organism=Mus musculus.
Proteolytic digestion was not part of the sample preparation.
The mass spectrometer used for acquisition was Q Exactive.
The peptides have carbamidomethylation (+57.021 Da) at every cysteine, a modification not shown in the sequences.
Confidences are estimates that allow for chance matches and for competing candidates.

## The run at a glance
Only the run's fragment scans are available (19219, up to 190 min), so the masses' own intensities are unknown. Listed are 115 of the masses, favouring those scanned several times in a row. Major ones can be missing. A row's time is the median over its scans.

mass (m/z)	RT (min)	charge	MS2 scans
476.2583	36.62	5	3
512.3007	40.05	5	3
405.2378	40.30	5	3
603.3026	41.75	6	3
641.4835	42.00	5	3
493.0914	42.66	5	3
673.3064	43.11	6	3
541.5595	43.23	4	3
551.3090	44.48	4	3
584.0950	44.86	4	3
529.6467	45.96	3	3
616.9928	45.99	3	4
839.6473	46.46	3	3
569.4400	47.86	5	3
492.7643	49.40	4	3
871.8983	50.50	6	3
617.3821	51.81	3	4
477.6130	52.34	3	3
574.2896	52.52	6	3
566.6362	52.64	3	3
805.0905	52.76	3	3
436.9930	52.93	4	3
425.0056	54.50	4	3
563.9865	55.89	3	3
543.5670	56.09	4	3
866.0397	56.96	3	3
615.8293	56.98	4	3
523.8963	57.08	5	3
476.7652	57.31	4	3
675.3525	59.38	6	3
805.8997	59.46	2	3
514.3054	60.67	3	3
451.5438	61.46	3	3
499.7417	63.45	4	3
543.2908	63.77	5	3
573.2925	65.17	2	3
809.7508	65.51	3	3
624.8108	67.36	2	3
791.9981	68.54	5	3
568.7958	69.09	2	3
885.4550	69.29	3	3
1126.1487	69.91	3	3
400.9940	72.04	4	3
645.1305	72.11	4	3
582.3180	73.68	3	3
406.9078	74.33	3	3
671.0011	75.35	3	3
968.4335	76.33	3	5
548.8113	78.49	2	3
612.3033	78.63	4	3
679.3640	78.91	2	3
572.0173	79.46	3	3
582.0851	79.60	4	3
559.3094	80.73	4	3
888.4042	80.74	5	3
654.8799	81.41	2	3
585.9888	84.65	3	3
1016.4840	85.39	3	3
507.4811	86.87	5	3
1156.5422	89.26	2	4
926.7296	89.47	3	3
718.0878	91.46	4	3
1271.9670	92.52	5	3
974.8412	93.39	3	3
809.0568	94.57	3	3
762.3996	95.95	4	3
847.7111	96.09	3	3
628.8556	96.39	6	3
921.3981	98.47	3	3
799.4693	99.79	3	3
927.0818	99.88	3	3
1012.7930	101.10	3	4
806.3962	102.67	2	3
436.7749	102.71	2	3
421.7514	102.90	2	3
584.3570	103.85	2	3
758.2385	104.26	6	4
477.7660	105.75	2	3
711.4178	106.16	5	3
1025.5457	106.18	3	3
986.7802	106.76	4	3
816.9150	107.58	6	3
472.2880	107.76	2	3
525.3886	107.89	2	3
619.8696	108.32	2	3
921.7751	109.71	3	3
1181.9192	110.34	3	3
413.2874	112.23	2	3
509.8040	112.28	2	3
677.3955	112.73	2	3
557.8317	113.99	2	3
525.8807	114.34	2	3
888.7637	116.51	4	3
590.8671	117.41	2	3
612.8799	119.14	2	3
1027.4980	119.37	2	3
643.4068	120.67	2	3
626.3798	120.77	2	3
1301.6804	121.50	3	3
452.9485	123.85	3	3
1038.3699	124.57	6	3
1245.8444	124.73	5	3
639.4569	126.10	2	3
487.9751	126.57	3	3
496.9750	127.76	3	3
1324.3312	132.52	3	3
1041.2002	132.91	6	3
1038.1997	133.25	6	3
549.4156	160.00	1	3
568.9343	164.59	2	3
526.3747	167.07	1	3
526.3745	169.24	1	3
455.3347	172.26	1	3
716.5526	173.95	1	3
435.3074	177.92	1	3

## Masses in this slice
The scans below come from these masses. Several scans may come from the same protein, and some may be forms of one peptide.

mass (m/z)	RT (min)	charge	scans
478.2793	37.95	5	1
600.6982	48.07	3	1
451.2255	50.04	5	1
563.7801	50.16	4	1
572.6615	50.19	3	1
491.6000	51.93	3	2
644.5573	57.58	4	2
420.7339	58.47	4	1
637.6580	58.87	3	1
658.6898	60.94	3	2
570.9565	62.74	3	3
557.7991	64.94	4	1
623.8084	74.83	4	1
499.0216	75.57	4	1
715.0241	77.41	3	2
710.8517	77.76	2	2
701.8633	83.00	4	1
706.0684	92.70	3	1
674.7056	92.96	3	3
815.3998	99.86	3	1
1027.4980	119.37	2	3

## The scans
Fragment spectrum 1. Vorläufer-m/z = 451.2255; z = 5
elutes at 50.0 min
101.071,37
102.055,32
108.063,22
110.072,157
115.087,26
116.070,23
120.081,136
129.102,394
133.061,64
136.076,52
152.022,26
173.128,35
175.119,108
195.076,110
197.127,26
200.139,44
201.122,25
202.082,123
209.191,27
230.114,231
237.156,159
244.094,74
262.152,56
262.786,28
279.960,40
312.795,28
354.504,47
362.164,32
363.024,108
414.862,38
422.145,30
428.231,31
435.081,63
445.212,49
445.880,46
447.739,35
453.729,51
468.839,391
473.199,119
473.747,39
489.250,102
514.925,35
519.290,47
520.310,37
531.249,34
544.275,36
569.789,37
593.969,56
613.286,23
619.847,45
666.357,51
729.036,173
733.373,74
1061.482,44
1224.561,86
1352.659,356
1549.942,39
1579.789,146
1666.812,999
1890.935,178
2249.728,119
Putative IDs:
#1 TQDQISNIKYHEEFEKSR | confident
Protein: LIM and SH3 domain protein 1 (Lasp1, Q61792)
Interpreted peaks: 101.07: Imm-Q, 102.06: Imm-E, 110.07: Imm-H, 120.08: Imm-F, 136.08: Imm-Y, 173.13: int. IS-CO, 175.12: y1, 201.12: int. IS, 202.08: int. SN, 230.11: b2, 244.09: int. QD, 262.15: y2, 354.50: y8+++, 473.20: b4, 489.25: y11+++, 519.29: y4, 531.25: y8++, 593.97: y14+++, 666.36: y5, 733.37: y11++, 1224.56: y9, 1352.66: y10, 1579.79: y12, 1666.81: y13, 1890.94: y15-NH3

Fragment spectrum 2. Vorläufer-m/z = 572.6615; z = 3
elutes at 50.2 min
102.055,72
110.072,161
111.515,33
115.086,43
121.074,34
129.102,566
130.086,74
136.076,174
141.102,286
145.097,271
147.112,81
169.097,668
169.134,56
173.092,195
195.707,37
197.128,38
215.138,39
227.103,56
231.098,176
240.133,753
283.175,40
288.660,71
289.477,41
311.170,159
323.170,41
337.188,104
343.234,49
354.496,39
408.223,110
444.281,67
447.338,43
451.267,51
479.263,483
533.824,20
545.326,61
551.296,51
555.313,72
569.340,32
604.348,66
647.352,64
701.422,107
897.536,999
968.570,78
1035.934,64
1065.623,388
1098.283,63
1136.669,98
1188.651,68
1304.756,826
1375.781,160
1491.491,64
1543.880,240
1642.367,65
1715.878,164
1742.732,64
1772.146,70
Putative IDs:
#1 TAPAAPAAPAPVEKTPVK | confident
Protein: Histone H1.3 (H1-3, P43277)
Interpreted peaks: 102.06: Imm-E, 129.10: y1-H2O, 130.09: y1-NH3, 141.10: int. AP-CO, 145.10: a2, 147.11: y1, 169.10: int. AP, 169.13: int. PV-CO, 173.09: b2, 197.13: int. PV, 240.13: int. APA, 311.17: int. APAA, 323.17: b4-H2O, 337.19: int. PAAP, 343.23: y3, 408.22: int. PAAPA, 444.28: y4, 479.26: int. PAAPAA, 555.31: int. PVEKT, 604.35: y12++, 701.42: y6, 897.54: y8, 968.57: y9, 1065.62: y10, 1136.67: y11, 1304.76: y13, 1375.78: y14, 1543.88: y16

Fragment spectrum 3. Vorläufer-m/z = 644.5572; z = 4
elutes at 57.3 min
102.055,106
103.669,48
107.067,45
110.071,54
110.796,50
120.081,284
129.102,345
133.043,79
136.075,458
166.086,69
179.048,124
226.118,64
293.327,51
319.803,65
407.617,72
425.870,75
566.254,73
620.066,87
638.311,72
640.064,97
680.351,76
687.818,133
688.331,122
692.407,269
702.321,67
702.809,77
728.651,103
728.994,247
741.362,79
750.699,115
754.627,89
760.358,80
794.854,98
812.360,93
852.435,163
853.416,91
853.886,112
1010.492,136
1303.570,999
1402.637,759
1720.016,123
Putative IDs:
#1 CRKGGCNRGEQVYGTCSGRLLF | fairly confident
Protein: Alpha-defensin 20 (Defa20, Q45VN2)
Interpreted peaks: 102.06: Imm-E, 120.08: Imm-F, 133.04: a1, 136.08: Imm-Y, 166.09: y1, 692.41: y6, 728.65: b19+++, 852.44: y7, 1303.57: b11, 1402.64: b12

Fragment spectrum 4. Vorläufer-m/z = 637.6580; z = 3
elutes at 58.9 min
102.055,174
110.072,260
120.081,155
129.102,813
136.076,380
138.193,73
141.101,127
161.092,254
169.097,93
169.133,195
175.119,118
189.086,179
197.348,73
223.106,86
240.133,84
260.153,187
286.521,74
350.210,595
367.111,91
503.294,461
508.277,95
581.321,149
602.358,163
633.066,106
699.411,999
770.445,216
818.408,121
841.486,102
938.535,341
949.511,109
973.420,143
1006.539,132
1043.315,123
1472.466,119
Putative IDs:
#1 TSSYGGYKEPAAPVSIQR | fairly confident
Protein: LIM and SH3 domain protein 1 (Lasp1, Q61792)
Interpreted peaks: 102.06: Imm-E, 136.08: Imm-Y, 141.10: int. PA-CO, 161.09: a2, 169.10: int. PA, 175.12: y1, 189.09: b2, 240.13: int. PAA, 350.21: y6++, 503.29: y4, 602.36: y5, 699.41: y6, 770.45: y7, 841.49: y8, 938.54: y9, 973.42: b9

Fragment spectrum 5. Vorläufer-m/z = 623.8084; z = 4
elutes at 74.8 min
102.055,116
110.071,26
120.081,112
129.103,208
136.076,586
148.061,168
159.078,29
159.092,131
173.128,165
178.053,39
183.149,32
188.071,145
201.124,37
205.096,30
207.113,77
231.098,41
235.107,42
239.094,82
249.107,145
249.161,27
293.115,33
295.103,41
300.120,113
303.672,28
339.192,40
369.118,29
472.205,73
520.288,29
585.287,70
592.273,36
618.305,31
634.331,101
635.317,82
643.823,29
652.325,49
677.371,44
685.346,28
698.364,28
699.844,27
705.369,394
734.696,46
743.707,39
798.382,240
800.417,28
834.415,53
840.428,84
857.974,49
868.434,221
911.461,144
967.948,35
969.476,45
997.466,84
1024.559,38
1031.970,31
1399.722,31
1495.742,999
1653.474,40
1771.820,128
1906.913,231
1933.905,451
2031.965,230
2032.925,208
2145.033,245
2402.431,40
Putative IDs:
#1 SNRLYAYEPSDTALLYDNMKK | confident
Protein: Anterior gradient protein 2 homolog (Agr2, O88312)
Interpreted peaks: 102.06: Imm-E, 129.10: y1-H2O, 136.08: Imm-Y, 207.11: int. YA-CO, 235.11: int. YA, 293.12: int. YE, 300.12: int. PSD, 472.21: int. PSDTA, 520.29: y4, 585.29: int. PSDTAL, 634.33: b5, 635.32: y5, 677.37: a6, 699.84: y12++, 705.37: b6, 798.38: y6, 868.43: b7, 911.46: y7, 969.48: a8, 997.47: b8, 1024.56: y8, 1495.74: y13

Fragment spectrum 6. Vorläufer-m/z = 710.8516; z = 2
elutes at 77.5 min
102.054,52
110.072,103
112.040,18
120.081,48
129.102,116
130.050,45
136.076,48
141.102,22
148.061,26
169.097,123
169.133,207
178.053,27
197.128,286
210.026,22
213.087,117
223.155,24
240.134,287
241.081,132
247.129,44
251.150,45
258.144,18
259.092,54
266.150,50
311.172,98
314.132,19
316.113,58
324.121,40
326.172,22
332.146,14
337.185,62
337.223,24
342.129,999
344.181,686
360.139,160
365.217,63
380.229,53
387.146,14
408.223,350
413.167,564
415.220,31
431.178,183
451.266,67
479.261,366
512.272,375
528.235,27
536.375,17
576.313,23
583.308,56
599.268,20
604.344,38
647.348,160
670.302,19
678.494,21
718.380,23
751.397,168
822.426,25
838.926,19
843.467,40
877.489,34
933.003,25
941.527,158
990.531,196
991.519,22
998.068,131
Putative IDs:
#1 [Acetyl]-SETAPAAPAAPAPVE | confident
Protein: Histone H1.3 (H1-3, P43277)
Interpreted peaks: 102.05: a1, 130.05: b1, 141.10: int. AP-CO, 148.06: y1, 169.10: int. AP, 169.13: int. PV-CO, 197.13: int. PV, 240.13: int. APA, 241.08: b2-H2O, 247.13: y2, 259.09: b2, 266.15: int. PAP, 311.17: int. APAA, 326.17: y3-H2O, 332.15: a3, 337.19: int. PAAP, 342.13: b3-H2O, 344.18: y3, 360.14: b3, 365.22: int. PAPV, 408.22: int. PAAPA, 413.17: b4-H2O, 415.22: y4, 431.18: b4, 479.26: int. PAAPAA, 512.27: y5, 528.24: b5, 583.31: y6, 599.27: b6, 670.30: b7, 751.40: y8, 822.43: y9, 990.53: y11

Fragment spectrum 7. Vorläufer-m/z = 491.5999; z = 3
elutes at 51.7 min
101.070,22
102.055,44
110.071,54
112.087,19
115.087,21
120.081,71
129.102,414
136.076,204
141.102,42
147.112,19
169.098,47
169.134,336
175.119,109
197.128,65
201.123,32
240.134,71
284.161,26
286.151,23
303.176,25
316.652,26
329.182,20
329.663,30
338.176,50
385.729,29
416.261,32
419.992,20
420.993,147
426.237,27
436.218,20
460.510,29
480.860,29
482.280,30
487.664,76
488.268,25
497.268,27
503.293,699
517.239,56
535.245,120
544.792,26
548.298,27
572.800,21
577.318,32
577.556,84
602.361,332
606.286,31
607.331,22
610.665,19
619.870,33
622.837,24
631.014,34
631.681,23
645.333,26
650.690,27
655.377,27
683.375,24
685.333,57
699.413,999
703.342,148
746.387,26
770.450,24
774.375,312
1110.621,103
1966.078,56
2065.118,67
Compared with scan 4, the neutral mass is about 438.17 Da lighter. The peaks in common include scan 4's y1, y4, y5, y6 and y7. Shifted by that mass: scan 4's b9 to 535.25 (b5 here).
Putative IDs:
#1 GGYKEPAAPVSIQR | confident
Protein: LIM and SH3 domain protein 1 (Lasp1, Q61792)
Interpreted peaks: 101.07: Imm-Q, 102.06: Imm-E, 112.09: Imm-R-NH3, 136.08: Imm-Y, 141.10: int. PA-CO, 169.10: int. PA, 169.13: int. PV-CO, 175.12: y1, 197.13: int. PV, 201.12: int. SI, 240.13: int. PAA, 284.16: int. PVS, 286.15: y2-NH3, 303.18: y2, 316.65: b6++, 329.18: int. SIQ, 385.73: y7++, 416.26: y3, 426.24: int. KEPA, 436.22: b9++, 503.29: y4, 517.24: b5-H2O, 535.25: b5, 602.36: y5, 685.33: b7-H2O, 699.41: y6, 703.34: b7, 770.45: y7, 774.38: b8

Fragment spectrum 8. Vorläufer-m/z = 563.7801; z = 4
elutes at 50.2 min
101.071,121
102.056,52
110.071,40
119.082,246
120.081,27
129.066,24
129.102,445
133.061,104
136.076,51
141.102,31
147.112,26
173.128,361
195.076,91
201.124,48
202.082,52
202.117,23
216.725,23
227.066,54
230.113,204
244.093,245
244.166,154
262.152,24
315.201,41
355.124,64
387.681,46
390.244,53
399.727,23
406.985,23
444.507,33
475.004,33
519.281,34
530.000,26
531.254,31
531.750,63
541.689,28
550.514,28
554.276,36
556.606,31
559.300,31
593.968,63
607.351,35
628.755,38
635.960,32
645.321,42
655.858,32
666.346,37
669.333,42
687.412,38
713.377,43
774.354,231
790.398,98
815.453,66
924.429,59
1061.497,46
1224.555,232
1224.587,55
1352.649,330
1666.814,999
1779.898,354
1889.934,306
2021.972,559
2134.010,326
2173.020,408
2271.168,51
Same neutral mass as scan 1, in a different charge state and at about the same time. Recurring here: scan 1's y2, y4, y5, y8++, y9, y10, y13 and y14+++.
Putative IDs:
#1 TQDQISNIKYHEEFEKSR | confident
Protein: LIM and SH3 domain protein 1 (Lasp1, Q61792)
Interpreted peaks: 101.07: Imm-Q, 102.06: Imm-E, 110.07: Imm-H, 120.08: Imm-F, 136.08: Imm-Y, 173.13: int. IS-CO, 201.12: int. IS, 202.08: int. SN, 202.12: a2, 230.11: b2, 244.09: int. QD, 262.15: y2, 390.24: y3, 519.28: y4, 531.25: y8++, 593.97: y14+++, 666.35: y5, 790.40: y12++, 924.43: y7, 1061.50: y8, 1224.56: y9, 1352.65: y10, 1666.81: y13, 1779.90: y14, 1889.93: y15-H2O, 2134.01: y17-NH3

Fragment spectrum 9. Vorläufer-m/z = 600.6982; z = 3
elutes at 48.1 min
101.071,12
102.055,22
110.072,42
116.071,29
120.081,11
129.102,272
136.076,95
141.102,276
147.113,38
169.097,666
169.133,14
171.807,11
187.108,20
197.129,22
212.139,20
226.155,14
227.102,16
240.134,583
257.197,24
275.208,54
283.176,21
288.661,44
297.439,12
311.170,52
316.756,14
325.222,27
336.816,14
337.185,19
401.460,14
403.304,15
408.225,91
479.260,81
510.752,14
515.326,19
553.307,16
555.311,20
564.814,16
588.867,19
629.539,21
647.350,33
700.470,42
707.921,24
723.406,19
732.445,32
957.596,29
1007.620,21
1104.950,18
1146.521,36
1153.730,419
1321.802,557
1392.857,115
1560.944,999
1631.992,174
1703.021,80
Putative IDs:
#1 PAAPAAPAPVEKTPVKKK | confident
Protein: Histone H1.3 (H1-3, P43277)
Interpreted peaks: 102.06: Imm-E, 129.10: y1-H2O, 141.10: a2, 147.11: y1, 169.10: b2, 169.13: int. PV-CO, 197.13: int. PV, 212.14: a3, 240.13: b3, 257.20: y2-H2O, 275.21: y2, 311.17: int. AAPA, 325.22: int. PVK, 337.19: b4, 403.30: y3, 408.23: b5, 479.26: b6, 555.31: int. PVEKT, 647.35: b8, 700.47: y6, 732.45: y14++, 1153.73: y10, 1392.86: y13, 1560.94: y15, 1631.99: y16, 1703.02: y17

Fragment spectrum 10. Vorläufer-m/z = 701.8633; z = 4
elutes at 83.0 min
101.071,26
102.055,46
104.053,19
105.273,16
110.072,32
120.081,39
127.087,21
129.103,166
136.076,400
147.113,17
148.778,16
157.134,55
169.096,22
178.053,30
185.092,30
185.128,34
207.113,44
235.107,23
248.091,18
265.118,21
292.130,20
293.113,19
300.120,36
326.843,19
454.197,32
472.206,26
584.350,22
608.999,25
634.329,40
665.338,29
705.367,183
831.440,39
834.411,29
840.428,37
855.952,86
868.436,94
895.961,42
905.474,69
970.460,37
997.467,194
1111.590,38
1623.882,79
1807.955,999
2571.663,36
Against scan 5, this peptide measures about 312.22 Da heavier. The peaks in common include scan 5's b5, b6, b7 and b8. Moved by the same mass, divided by the ion's charge: scan 5's y12++ to 855.95 (y15++ here), y13 to 1807.96 (y16 here).
Putative IDs:
#1 SNRLYAYEPSDTALLYDNMKKALK | fairly confident
Protein: Anterior gradient protein 2 homolog (Agr2, O88312)
Interpreted peaks: 102.06: Imm-E, 104.05: Imm-M, 129.10: y1-H2O, 136.08: Imm-Y, 147.11: y1, 157.13: int. AL-CO, 185.09: int. PS, 185.13: int. AL, 207.11: int. YA-CO, 235.11: int. YA, 265.12: int. YE-CO, 293.11: int. YE, 300.12: int. PSD, 472.21: int. PSDTA, 634.33: b5, 705.37: b6, 855.95: y15++, 868.44: b7, 895.96: y16-NH3++, 997.47: b8, 1623.88: y14, 1807.96: y16

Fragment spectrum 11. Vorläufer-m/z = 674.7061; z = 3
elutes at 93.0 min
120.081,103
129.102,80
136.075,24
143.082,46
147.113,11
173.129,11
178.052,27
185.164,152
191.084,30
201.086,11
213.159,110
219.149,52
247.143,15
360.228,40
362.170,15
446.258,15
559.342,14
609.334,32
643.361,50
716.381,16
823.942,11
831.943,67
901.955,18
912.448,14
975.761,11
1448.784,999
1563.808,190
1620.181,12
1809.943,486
Putative IDs:
#1 IVFVDPSLTVRADITGRY | fairly confident
Protein: Anterior gradient protein 2 homolog (Agr2, O88312)
Interpreted peaks: 120.08: Imm-F, 136.08: Imm-Y, 185.16: a2, 213.16: b2, 219.15: int. VF-CO, 247.14: int. VF, 360.23: b3, 362.17: int. FVD, 609.33: y5, 716.38: y13-NH3++, 831.94: y15++, 1448.78: y13, 1563.81: y14, 1809.94: y16

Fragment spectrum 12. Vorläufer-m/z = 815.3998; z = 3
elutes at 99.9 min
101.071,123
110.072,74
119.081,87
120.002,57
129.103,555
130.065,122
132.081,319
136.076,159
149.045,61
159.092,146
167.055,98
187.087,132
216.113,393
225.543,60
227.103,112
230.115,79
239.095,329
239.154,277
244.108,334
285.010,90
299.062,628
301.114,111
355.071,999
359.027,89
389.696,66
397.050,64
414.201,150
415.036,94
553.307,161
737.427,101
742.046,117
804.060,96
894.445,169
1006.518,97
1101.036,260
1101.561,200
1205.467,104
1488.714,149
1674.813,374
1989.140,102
Putative IDs:
#1 GWGDQLIWTQTYEEALYRSK | fairly confident
Protein: Anterior gradient protein 2 homolog (Agr2, O88312)
Interpreted peaks: 101.07: Imm-Q, 129.10: y1-H2O, 136.08: Imm-Y, 159.09: Imm-W, 216.11: a2, 244.11: b2, 301.11: int. GDQ, 553.31: y4, 737.43: y6, 894.45: y14++, 1006.52: y16-NH3++, 1101.04: y18++, 1488.71: y12, 1674.81: y13

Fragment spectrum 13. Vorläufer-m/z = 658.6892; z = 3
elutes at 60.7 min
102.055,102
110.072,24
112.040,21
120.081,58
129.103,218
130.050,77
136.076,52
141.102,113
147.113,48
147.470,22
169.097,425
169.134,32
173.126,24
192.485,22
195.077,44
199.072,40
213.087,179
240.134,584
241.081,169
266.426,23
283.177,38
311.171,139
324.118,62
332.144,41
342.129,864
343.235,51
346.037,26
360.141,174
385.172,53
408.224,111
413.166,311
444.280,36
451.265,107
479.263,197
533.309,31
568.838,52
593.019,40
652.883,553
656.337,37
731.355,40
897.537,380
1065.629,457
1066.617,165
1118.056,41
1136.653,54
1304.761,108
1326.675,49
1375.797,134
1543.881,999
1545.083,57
Compared with scan 6, this peptide measures about 553.36 Da heavier. Shared peaks include scan 6's b1 and b3. Shifted by that mass: scan 6's y3 to 897.54 (y8 here), y5 to 1065.63 (y10 here), y6 to 1136.65 (y11 here), y8 to 1304.76 (y13 here), y9 to 1375.80 (y14 here).
Putative IDs:
#1 [Acetyl]-SETAPAAPAAPAPVEKTPVK | confident
Protein: Histone H1.3 (H1-3, P43277)
Interpreted peaks: 102.06: a1, 129.10: y1-H2O, 130.05: b1, 141.10: int. AP-CO, 147.11: y1, 169.10: int. AP, 240.13: int. APA, 241.08: b2-H2O, 311.17: int. APAA, 332.14: a3, 342.13: b3-H2O, 343.24: y3, 360.14: b3, 408.22: int. PAAPA, 413.17: b4-H2O, 444.28: y4, 479.26: int. PAAPAA, 568.84: y11++, 652.88: y13++, 897.54: y8, 1065.63: y10, 1136.65: y11, 1304.76: y13, 1375.80: y14, 1543.88: y16

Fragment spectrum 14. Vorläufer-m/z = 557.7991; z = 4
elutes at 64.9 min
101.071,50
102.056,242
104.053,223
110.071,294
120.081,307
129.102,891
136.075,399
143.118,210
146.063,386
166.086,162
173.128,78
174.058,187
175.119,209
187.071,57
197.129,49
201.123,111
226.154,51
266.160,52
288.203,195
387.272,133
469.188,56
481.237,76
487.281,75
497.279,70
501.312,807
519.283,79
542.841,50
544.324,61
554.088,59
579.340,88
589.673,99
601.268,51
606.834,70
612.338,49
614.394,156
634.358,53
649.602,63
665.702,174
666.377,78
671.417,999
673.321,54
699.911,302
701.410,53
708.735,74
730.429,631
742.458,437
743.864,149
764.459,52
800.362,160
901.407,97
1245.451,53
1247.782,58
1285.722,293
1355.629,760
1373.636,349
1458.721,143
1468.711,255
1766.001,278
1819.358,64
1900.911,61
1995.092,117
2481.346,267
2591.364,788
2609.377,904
Putative IDs:
#1 NDSQRQATKDAGTIAGLNVLR | confident
Protein: Heat shock cognate 71 kDa protein (Hspa8, P63017)
Interpreted peaks: 101.07: Imm-Q, 175.12: y1, 288.20: y2, 387.27: y3, 501.31: y4, 601.27: b5, 614.39: y5, 671.42: y6, 742.46: y7, 743.86: b14++, 800.36: b7, 901.41: b8, 1355.63: b13-H2O, 1373.64: b13, 1468.71: b14-H2O, 1766.00: y17-H2O

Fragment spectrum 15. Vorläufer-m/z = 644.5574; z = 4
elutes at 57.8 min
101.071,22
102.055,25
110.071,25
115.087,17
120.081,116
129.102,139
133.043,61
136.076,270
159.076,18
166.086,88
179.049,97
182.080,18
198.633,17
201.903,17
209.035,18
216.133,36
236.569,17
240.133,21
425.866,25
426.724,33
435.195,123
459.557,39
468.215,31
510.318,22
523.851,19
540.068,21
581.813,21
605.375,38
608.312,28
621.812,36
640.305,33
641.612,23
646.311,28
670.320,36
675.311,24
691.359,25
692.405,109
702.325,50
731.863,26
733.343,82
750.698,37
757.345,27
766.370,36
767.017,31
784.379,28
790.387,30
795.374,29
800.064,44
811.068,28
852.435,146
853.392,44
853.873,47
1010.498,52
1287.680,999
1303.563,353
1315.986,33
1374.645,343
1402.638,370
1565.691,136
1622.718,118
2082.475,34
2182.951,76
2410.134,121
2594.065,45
The same precursor as scan 3. Shared peaks include scan 3's b11, b12, y1, y6 and y7.
Putative IDs:
#1 CRKGGCNRGEQVYGTCSGRLLF | fairly confident
Protein: Alpha-defensin 20 (Defa20, Q45VN2)
Interpreted peaks: 101.07: Imm-Q, 102.06: Imm-E, 120.08: Imm-F, 133.04: a1, 136.08: Imm-Y, 159.08: b2++, 166.09: y1, 426.72: y7++, 435.20: b11+++, 468.22: b12+++, 605.38: y5, 640.31: parent-NH3++++, 692.41: y6, 852.44: y7, 853.39: b15-H2O++, 853.87: b15-NH3++, 1010.50: y9, 1303.56: b11, 1374.65: a12, 1402.64: b12, 1565.69: b13, 1622.72: b14, 2410.13: b21

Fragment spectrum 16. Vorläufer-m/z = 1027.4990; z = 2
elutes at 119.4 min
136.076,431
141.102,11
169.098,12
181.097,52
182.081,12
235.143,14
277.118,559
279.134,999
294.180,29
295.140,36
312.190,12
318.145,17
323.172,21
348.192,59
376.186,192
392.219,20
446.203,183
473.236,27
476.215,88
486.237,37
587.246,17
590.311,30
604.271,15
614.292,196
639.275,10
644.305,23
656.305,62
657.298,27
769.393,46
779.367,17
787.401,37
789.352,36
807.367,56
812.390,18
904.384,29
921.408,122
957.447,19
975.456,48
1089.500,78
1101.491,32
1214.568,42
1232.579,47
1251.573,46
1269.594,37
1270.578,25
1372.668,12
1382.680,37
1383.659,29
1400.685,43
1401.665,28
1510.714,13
Putative IDs:
#1 [Acetyl]-AYVPAPGYQPTYNPTLPY | fairly confident
Protein: Galectin-4 (Lgals4, Q8K419) (or a close relative)
Interpreted peaks: 136.08: Imm-Y, 141.10: int. PA-CO, 169.10: int. PA, 182.08: y1, 277.12: b2, 279.13: y2, 294.18: int. PTL-H2O, 312.19: int. PTL, 318.15: int. PGY, 323.17: int. PAPG, 348.19: a3, 376.19: b3, 392.22: y3, 446.20: int. PGYQ, 473.24: b4, 476.22: int. PTYN, 486.24: int. PAPGY, 590.31: y5, 614.29: int. PAPGYQ, 644.31: int. PGYQPT, 1510.71: y13

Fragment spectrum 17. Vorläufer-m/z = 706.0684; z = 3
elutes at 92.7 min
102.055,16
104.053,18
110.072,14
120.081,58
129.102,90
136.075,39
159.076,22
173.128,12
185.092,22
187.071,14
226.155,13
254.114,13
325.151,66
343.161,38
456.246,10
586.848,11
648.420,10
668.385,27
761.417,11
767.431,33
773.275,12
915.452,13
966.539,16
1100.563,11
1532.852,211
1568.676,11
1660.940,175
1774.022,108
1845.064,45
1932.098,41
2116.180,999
Putative IDs:
#1 [Acetyl]-AASAIKGLSALRSSTGRPIAF | fairly confident
Protein: SRA stem-loop-interacting RNA-binding protein, mitochondrial (Slirp, Q9D8T7)
Interpreted peaks: 120.08: Imm-F, 185.09: b2, 254.11: b3-H2O, 325.15: b4-H2O, 343.16: b4, 456.25: b5, 668.39: y20+++, 761.42: y7, 966.54: y19++, 1532.85: y15, 1660.94: y16, 1774.02: y17, 1845.06: y18, 1932.10: y19, 2116.18: parent

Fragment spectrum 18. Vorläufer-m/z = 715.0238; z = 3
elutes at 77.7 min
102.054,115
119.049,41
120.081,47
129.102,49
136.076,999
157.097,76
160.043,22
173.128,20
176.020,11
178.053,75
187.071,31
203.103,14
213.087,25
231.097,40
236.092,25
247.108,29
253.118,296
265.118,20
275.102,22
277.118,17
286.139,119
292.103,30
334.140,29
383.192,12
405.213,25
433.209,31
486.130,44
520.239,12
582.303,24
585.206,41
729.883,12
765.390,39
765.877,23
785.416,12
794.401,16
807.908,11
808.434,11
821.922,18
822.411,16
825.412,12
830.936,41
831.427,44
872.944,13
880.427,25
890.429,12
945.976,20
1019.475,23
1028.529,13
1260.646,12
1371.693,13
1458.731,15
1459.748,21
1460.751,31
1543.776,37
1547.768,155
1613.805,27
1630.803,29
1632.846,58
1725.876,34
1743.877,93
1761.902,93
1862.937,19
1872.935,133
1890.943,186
Putative IDs:
#1 VGEFSGANKEKLEASITEYA | confident
Protein: Thioredoxin (Txn, P10639)
Interpreted peaks: 102.05: Imm-E, 120.08: Imm-F, 129.10: a2, 136.08: Imm-Y, 157.10: b2, 187.07: int. GE, 203.10: int. TE-CO, 213.09: int. TE-H2O, 231.10: int. TE, 253.12: y2, 277.12: int. EF, 286.14: b3, 334.14: int. GEF, 405.21: a4, 433.21: b4, 520.24: b5, 765.39: b15-H2O++, 765.88: b15-NH3++, 821.92: b16-H2O++, 822.41: b16-NH3++, 830.94: b16++, 872.94: b17-NH3++, 890.43: b9, 945.98: b18++, 1019.48: b10, 1260.65: b12, 1371.69: b13-H2O, 1460.75: b14, 1547.77: b15, 1743.88: b17-H2O, 1761.90: b17, 1862.94: a18, 1872.94: b18-H2O, 1890.94: b18

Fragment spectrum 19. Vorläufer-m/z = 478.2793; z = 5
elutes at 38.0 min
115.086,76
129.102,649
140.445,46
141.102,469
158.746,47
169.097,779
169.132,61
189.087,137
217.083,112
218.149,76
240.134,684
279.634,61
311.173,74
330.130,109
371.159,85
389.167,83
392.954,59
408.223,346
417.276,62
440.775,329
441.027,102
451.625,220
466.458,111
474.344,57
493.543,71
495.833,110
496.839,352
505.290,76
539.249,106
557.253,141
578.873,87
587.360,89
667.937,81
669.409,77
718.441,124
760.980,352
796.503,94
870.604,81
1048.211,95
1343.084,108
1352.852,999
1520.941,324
Putative IDs:
#1 SETAPAAPAAPAPVEKTPVKKKAK | fairly confident
Protein: Histone H1.3 (H1-3, P43277)
Interpreted peaks: 129.10: y1-H2O, 189.09: a2, 217.08: b2, 218.15: y2, 240.13: int. APA, 311.17: int. APAA, 371.16: b4-H2O, 389.17: b4, 408.22: int. PAAPA, 451.63: y12+++, 474.34: y4, 539.25: b6-H2O, 557.25: b6, 578.87: y10++, 587.36: y17+++, 667.94: y12-H2O++, 760.98: y14++, 796.50: y15++, 1352.85: y12, 1520.94: y14

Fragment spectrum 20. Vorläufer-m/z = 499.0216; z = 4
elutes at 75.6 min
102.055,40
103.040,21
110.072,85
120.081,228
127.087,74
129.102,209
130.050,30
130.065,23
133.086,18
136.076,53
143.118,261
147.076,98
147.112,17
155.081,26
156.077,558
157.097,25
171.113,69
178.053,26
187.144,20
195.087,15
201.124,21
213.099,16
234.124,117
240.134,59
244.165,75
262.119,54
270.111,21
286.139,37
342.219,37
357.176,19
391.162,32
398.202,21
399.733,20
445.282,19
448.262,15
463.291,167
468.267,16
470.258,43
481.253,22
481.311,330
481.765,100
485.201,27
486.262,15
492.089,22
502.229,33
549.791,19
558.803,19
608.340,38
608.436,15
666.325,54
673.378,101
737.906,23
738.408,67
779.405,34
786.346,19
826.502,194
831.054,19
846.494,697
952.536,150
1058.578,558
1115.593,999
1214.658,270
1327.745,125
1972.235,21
Putative IDs:
#1 NFEKFLVGPDGVPVRRY | confident
Protein: Glutathione peroxidase 1 (Gpx1, P11352)
Interpreted peaks: 102.06: Imm-E, 120.08: Imm-F, 127.09: int. GP-CO, 129.10: int. VG-CO, 136.08: Imm-Y, 155.08: int. GP, 157.10: int. VG, 234.12: a2, 262.12: b2, 270.11: int. GPD, 391.16: b3, 502.23: b4-NH3, 549.79: y10-NH3++, 666.33: b5, 673.38: y5-NH3, 737.91: y13++, 779.41: b6, 846.49: y7, 1058.58: y9, 1115.59: y10, 1214.66: y11, 1327.75: y12

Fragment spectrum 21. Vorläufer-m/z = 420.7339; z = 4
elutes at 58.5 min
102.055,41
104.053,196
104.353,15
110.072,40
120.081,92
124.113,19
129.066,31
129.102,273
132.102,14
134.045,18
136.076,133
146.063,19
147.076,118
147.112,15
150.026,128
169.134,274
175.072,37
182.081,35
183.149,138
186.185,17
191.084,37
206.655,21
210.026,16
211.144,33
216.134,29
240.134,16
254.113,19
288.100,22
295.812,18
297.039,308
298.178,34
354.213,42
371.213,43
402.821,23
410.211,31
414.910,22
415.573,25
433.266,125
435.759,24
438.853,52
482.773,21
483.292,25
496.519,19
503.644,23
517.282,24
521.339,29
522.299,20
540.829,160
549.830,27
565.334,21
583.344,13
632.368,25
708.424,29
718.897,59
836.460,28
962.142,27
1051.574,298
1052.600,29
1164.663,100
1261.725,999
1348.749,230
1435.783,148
Putative IDs:
#1 IMSSPLSKELRQKY | confident
Protein: Large ribosomal subunit protein uL24 (Rpl26, P61255)
Interpreted peaks: 102.06: Imm-E, 104.05: Imm-M, 136.08: Imm-Y, 147.08: y2-NH3++, 175.07: int. SS, 182.08: y1, 183.15: int. PL-CO, 211.14: int. PL, 216.13: int. SK, 354.21: y5++, 836.46: y6, 1051.57: y8, 1164.66: y9, 1261.73: y10, 1348.75: y11, 1435.78: y12

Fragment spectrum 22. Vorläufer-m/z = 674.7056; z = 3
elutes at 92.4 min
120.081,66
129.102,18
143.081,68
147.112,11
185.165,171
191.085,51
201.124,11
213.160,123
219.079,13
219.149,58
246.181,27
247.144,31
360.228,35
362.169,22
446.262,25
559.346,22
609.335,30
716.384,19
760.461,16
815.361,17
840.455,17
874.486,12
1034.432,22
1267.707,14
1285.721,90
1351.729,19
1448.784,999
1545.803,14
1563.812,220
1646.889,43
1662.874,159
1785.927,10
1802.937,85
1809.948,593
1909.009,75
Same precursor as scan 11. Shared peaks include that scan's b2, b3, y5, y13, y14 and y16.
Putative IDs:
#1 IVFVDPSLTVRADITGRY | fairly confident
Protein: Anterior gradient protein 2 homolog (Agr2, O88312)
Interpreted peaks: 120.08: Imm-F, 185.17: a2, 201.12: int. SL, 213.16: b2, 219.15: int. VF-CO, 247.14: int. VF, 360.23: b3, 362.17: int. FVD, 609.34: y5, 716.38: y13-NH3++, 1351.73: y12, 1448.78: y13, 1545.80: y14-H2O, 1563.81: y14, 1662.87: y15, 1809.95: y16, 1909.01: y17

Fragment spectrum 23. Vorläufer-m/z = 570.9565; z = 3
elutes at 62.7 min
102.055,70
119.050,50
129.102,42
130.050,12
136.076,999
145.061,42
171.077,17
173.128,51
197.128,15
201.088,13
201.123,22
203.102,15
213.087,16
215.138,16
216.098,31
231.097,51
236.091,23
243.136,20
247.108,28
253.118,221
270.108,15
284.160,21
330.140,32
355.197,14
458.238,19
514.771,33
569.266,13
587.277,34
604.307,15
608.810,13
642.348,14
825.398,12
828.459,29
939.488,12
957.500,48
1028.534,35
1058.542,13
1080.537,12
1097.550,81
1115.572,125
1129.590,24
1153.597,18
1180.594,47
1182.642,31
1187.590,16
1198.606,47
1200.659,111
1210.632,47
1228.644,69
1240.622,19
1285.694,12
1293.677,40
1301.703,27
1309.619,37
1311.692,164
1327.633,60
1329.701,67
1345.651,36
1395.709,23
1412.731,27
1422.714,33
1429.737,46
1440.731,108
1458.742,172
Compared with scan 18, this peptide measures about 432.20 Da lighter. The peaks in common include scan 18's y2. Shifted by that mass: scan 18's b9 to 458.24 (b5 here), b10 to 587.28 (b6 here), b12 to 828.46 (b8 here), b14 to 1028.53 (b10 here), b15 to 1115.57 (b11 here).
Putative IDs:
#1 SGANKEKLEASITEYA | confident
Protein: Thioredoxin (Txn, P10639)
Interpreted peaks: 102.06: Imm-E, 136.08: Imm-Y, 145.06: b2, 173.13: int. SI-CO, 197.13: int. IT-H2O, 201.09: int. EA, 201.12: int. SI, 203.10: int. TE-CO, 213.09: int. TE-H2O, 215.14: int. IT, 216.10: b3, 231.10: int. TE, 243.14: int. LE, 253.12: y2, 330.14: b4, 458.24: b5, 514.77: b10++, 569.27: b6-H2O, 587.28: b6, 828.46: b8, 939.49: b9-H2O, 957.50: b9, 1028.53: b10, 1097.55: b11-H2O, 1115.57: b11, 1200.66: a12, 1210.63: b12-H2O, 1228.64: b12, 1301.70: a13, 1311.69: b13-H2O, 1329.70: b13, 1440.73: b14-H2O, 1458.74: b14

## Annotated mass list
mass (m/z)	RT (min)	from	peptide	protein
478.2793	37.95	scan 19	SETAPAAPAAPAPVEKTPVKKKAK	H1-3
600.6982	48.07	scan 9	PAAPAAPAPVEKTPVKKK	H1-3
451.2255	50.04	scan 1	TQDQISNIKYHEEFEKSR	Lasp1
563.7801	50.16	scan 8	TQDQISNIKYHEEFEKSR	Lasp1
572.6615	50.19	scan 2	TAPAAPAAPAPVEKTPVK	H1-3
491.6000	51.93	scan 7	GGYKEPAAPVSIQR	Lasp1
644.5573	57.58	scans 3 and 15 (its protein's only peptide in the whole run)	CRKGGCNRGEQVYGTCSGRLLF	Defa20 (rests on one peptide)
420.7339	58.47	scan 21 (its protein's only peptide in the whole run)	IMSSPLSKELRQKY	Rpl26 (rests on one peptide)
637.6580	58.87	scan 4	TSSYGGYKEPAAPVSIQR	Lasp1
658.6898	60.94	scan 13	[Acetyl]-SETAPAAPAAPAPVEKTPVK	H1-3
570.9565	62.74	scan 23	SGANKEKLEASITEYA	Txn
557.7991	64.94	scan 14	NDSQRQATKDAGTIAGLNVLR	Hspa8
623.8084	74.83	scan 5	SNRLYAYEPSDTALLYDNMKK	Agr2
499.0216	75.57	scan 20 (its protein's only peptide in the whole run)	NFEKFLVGPDGVPVRRY	Gpx1 (rests on one peptide)
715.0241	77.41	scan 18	VGEFSGANKEKLEASITEYA	Txn
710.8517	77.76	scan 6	[Acetyl]-SETAPAAPAAPAPVE	H1-3
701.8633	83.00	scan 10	SNRLYAYEPSDTALLYDNMKKALK	Agr2
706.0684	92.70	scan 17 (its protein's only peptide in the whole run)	[Acetyl]-AASAIKGLSALRSSTGRPIAF	Slirp (rests on one peptide)
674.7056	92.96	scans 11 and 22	IVFVDPSLTVRADITGRY	Agr2
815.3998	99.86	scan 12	GWGDQLIWTQTYEEALYRSK	Agr2
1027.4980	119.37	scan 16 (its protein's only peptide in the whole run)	[Acetyl]-AYVPAPGYQPTYNPTLPY	Lgals4 (or a close relative) (rests on one peptide)

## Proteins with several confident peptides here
- Scans 1, 4, 7 and 8: 3 peptides of LIM and SH3 domain protein 1 (Lasp1, Q61792). These scans cover residues 113-130 and 182-199 of its 263 residues.
- Scans 2, 6, 9, 13 and 19: 5 peptides of Histone H1.3 (H1-3, P43277). These scans cover residues 2-25 of its 221 residues.
- Scans 5, 10, 11, 12 and 22: 4 peptides of Anterior gradient protein 2 homolog (Agr2, O88312). These scans cover residues 47-66 and 128-169 of its 175 residues.
- Scans 18 and 23: 2 peptides of Thioredoxin (Txn, P10639). These scans cover residues 86-105 of its 105 residues.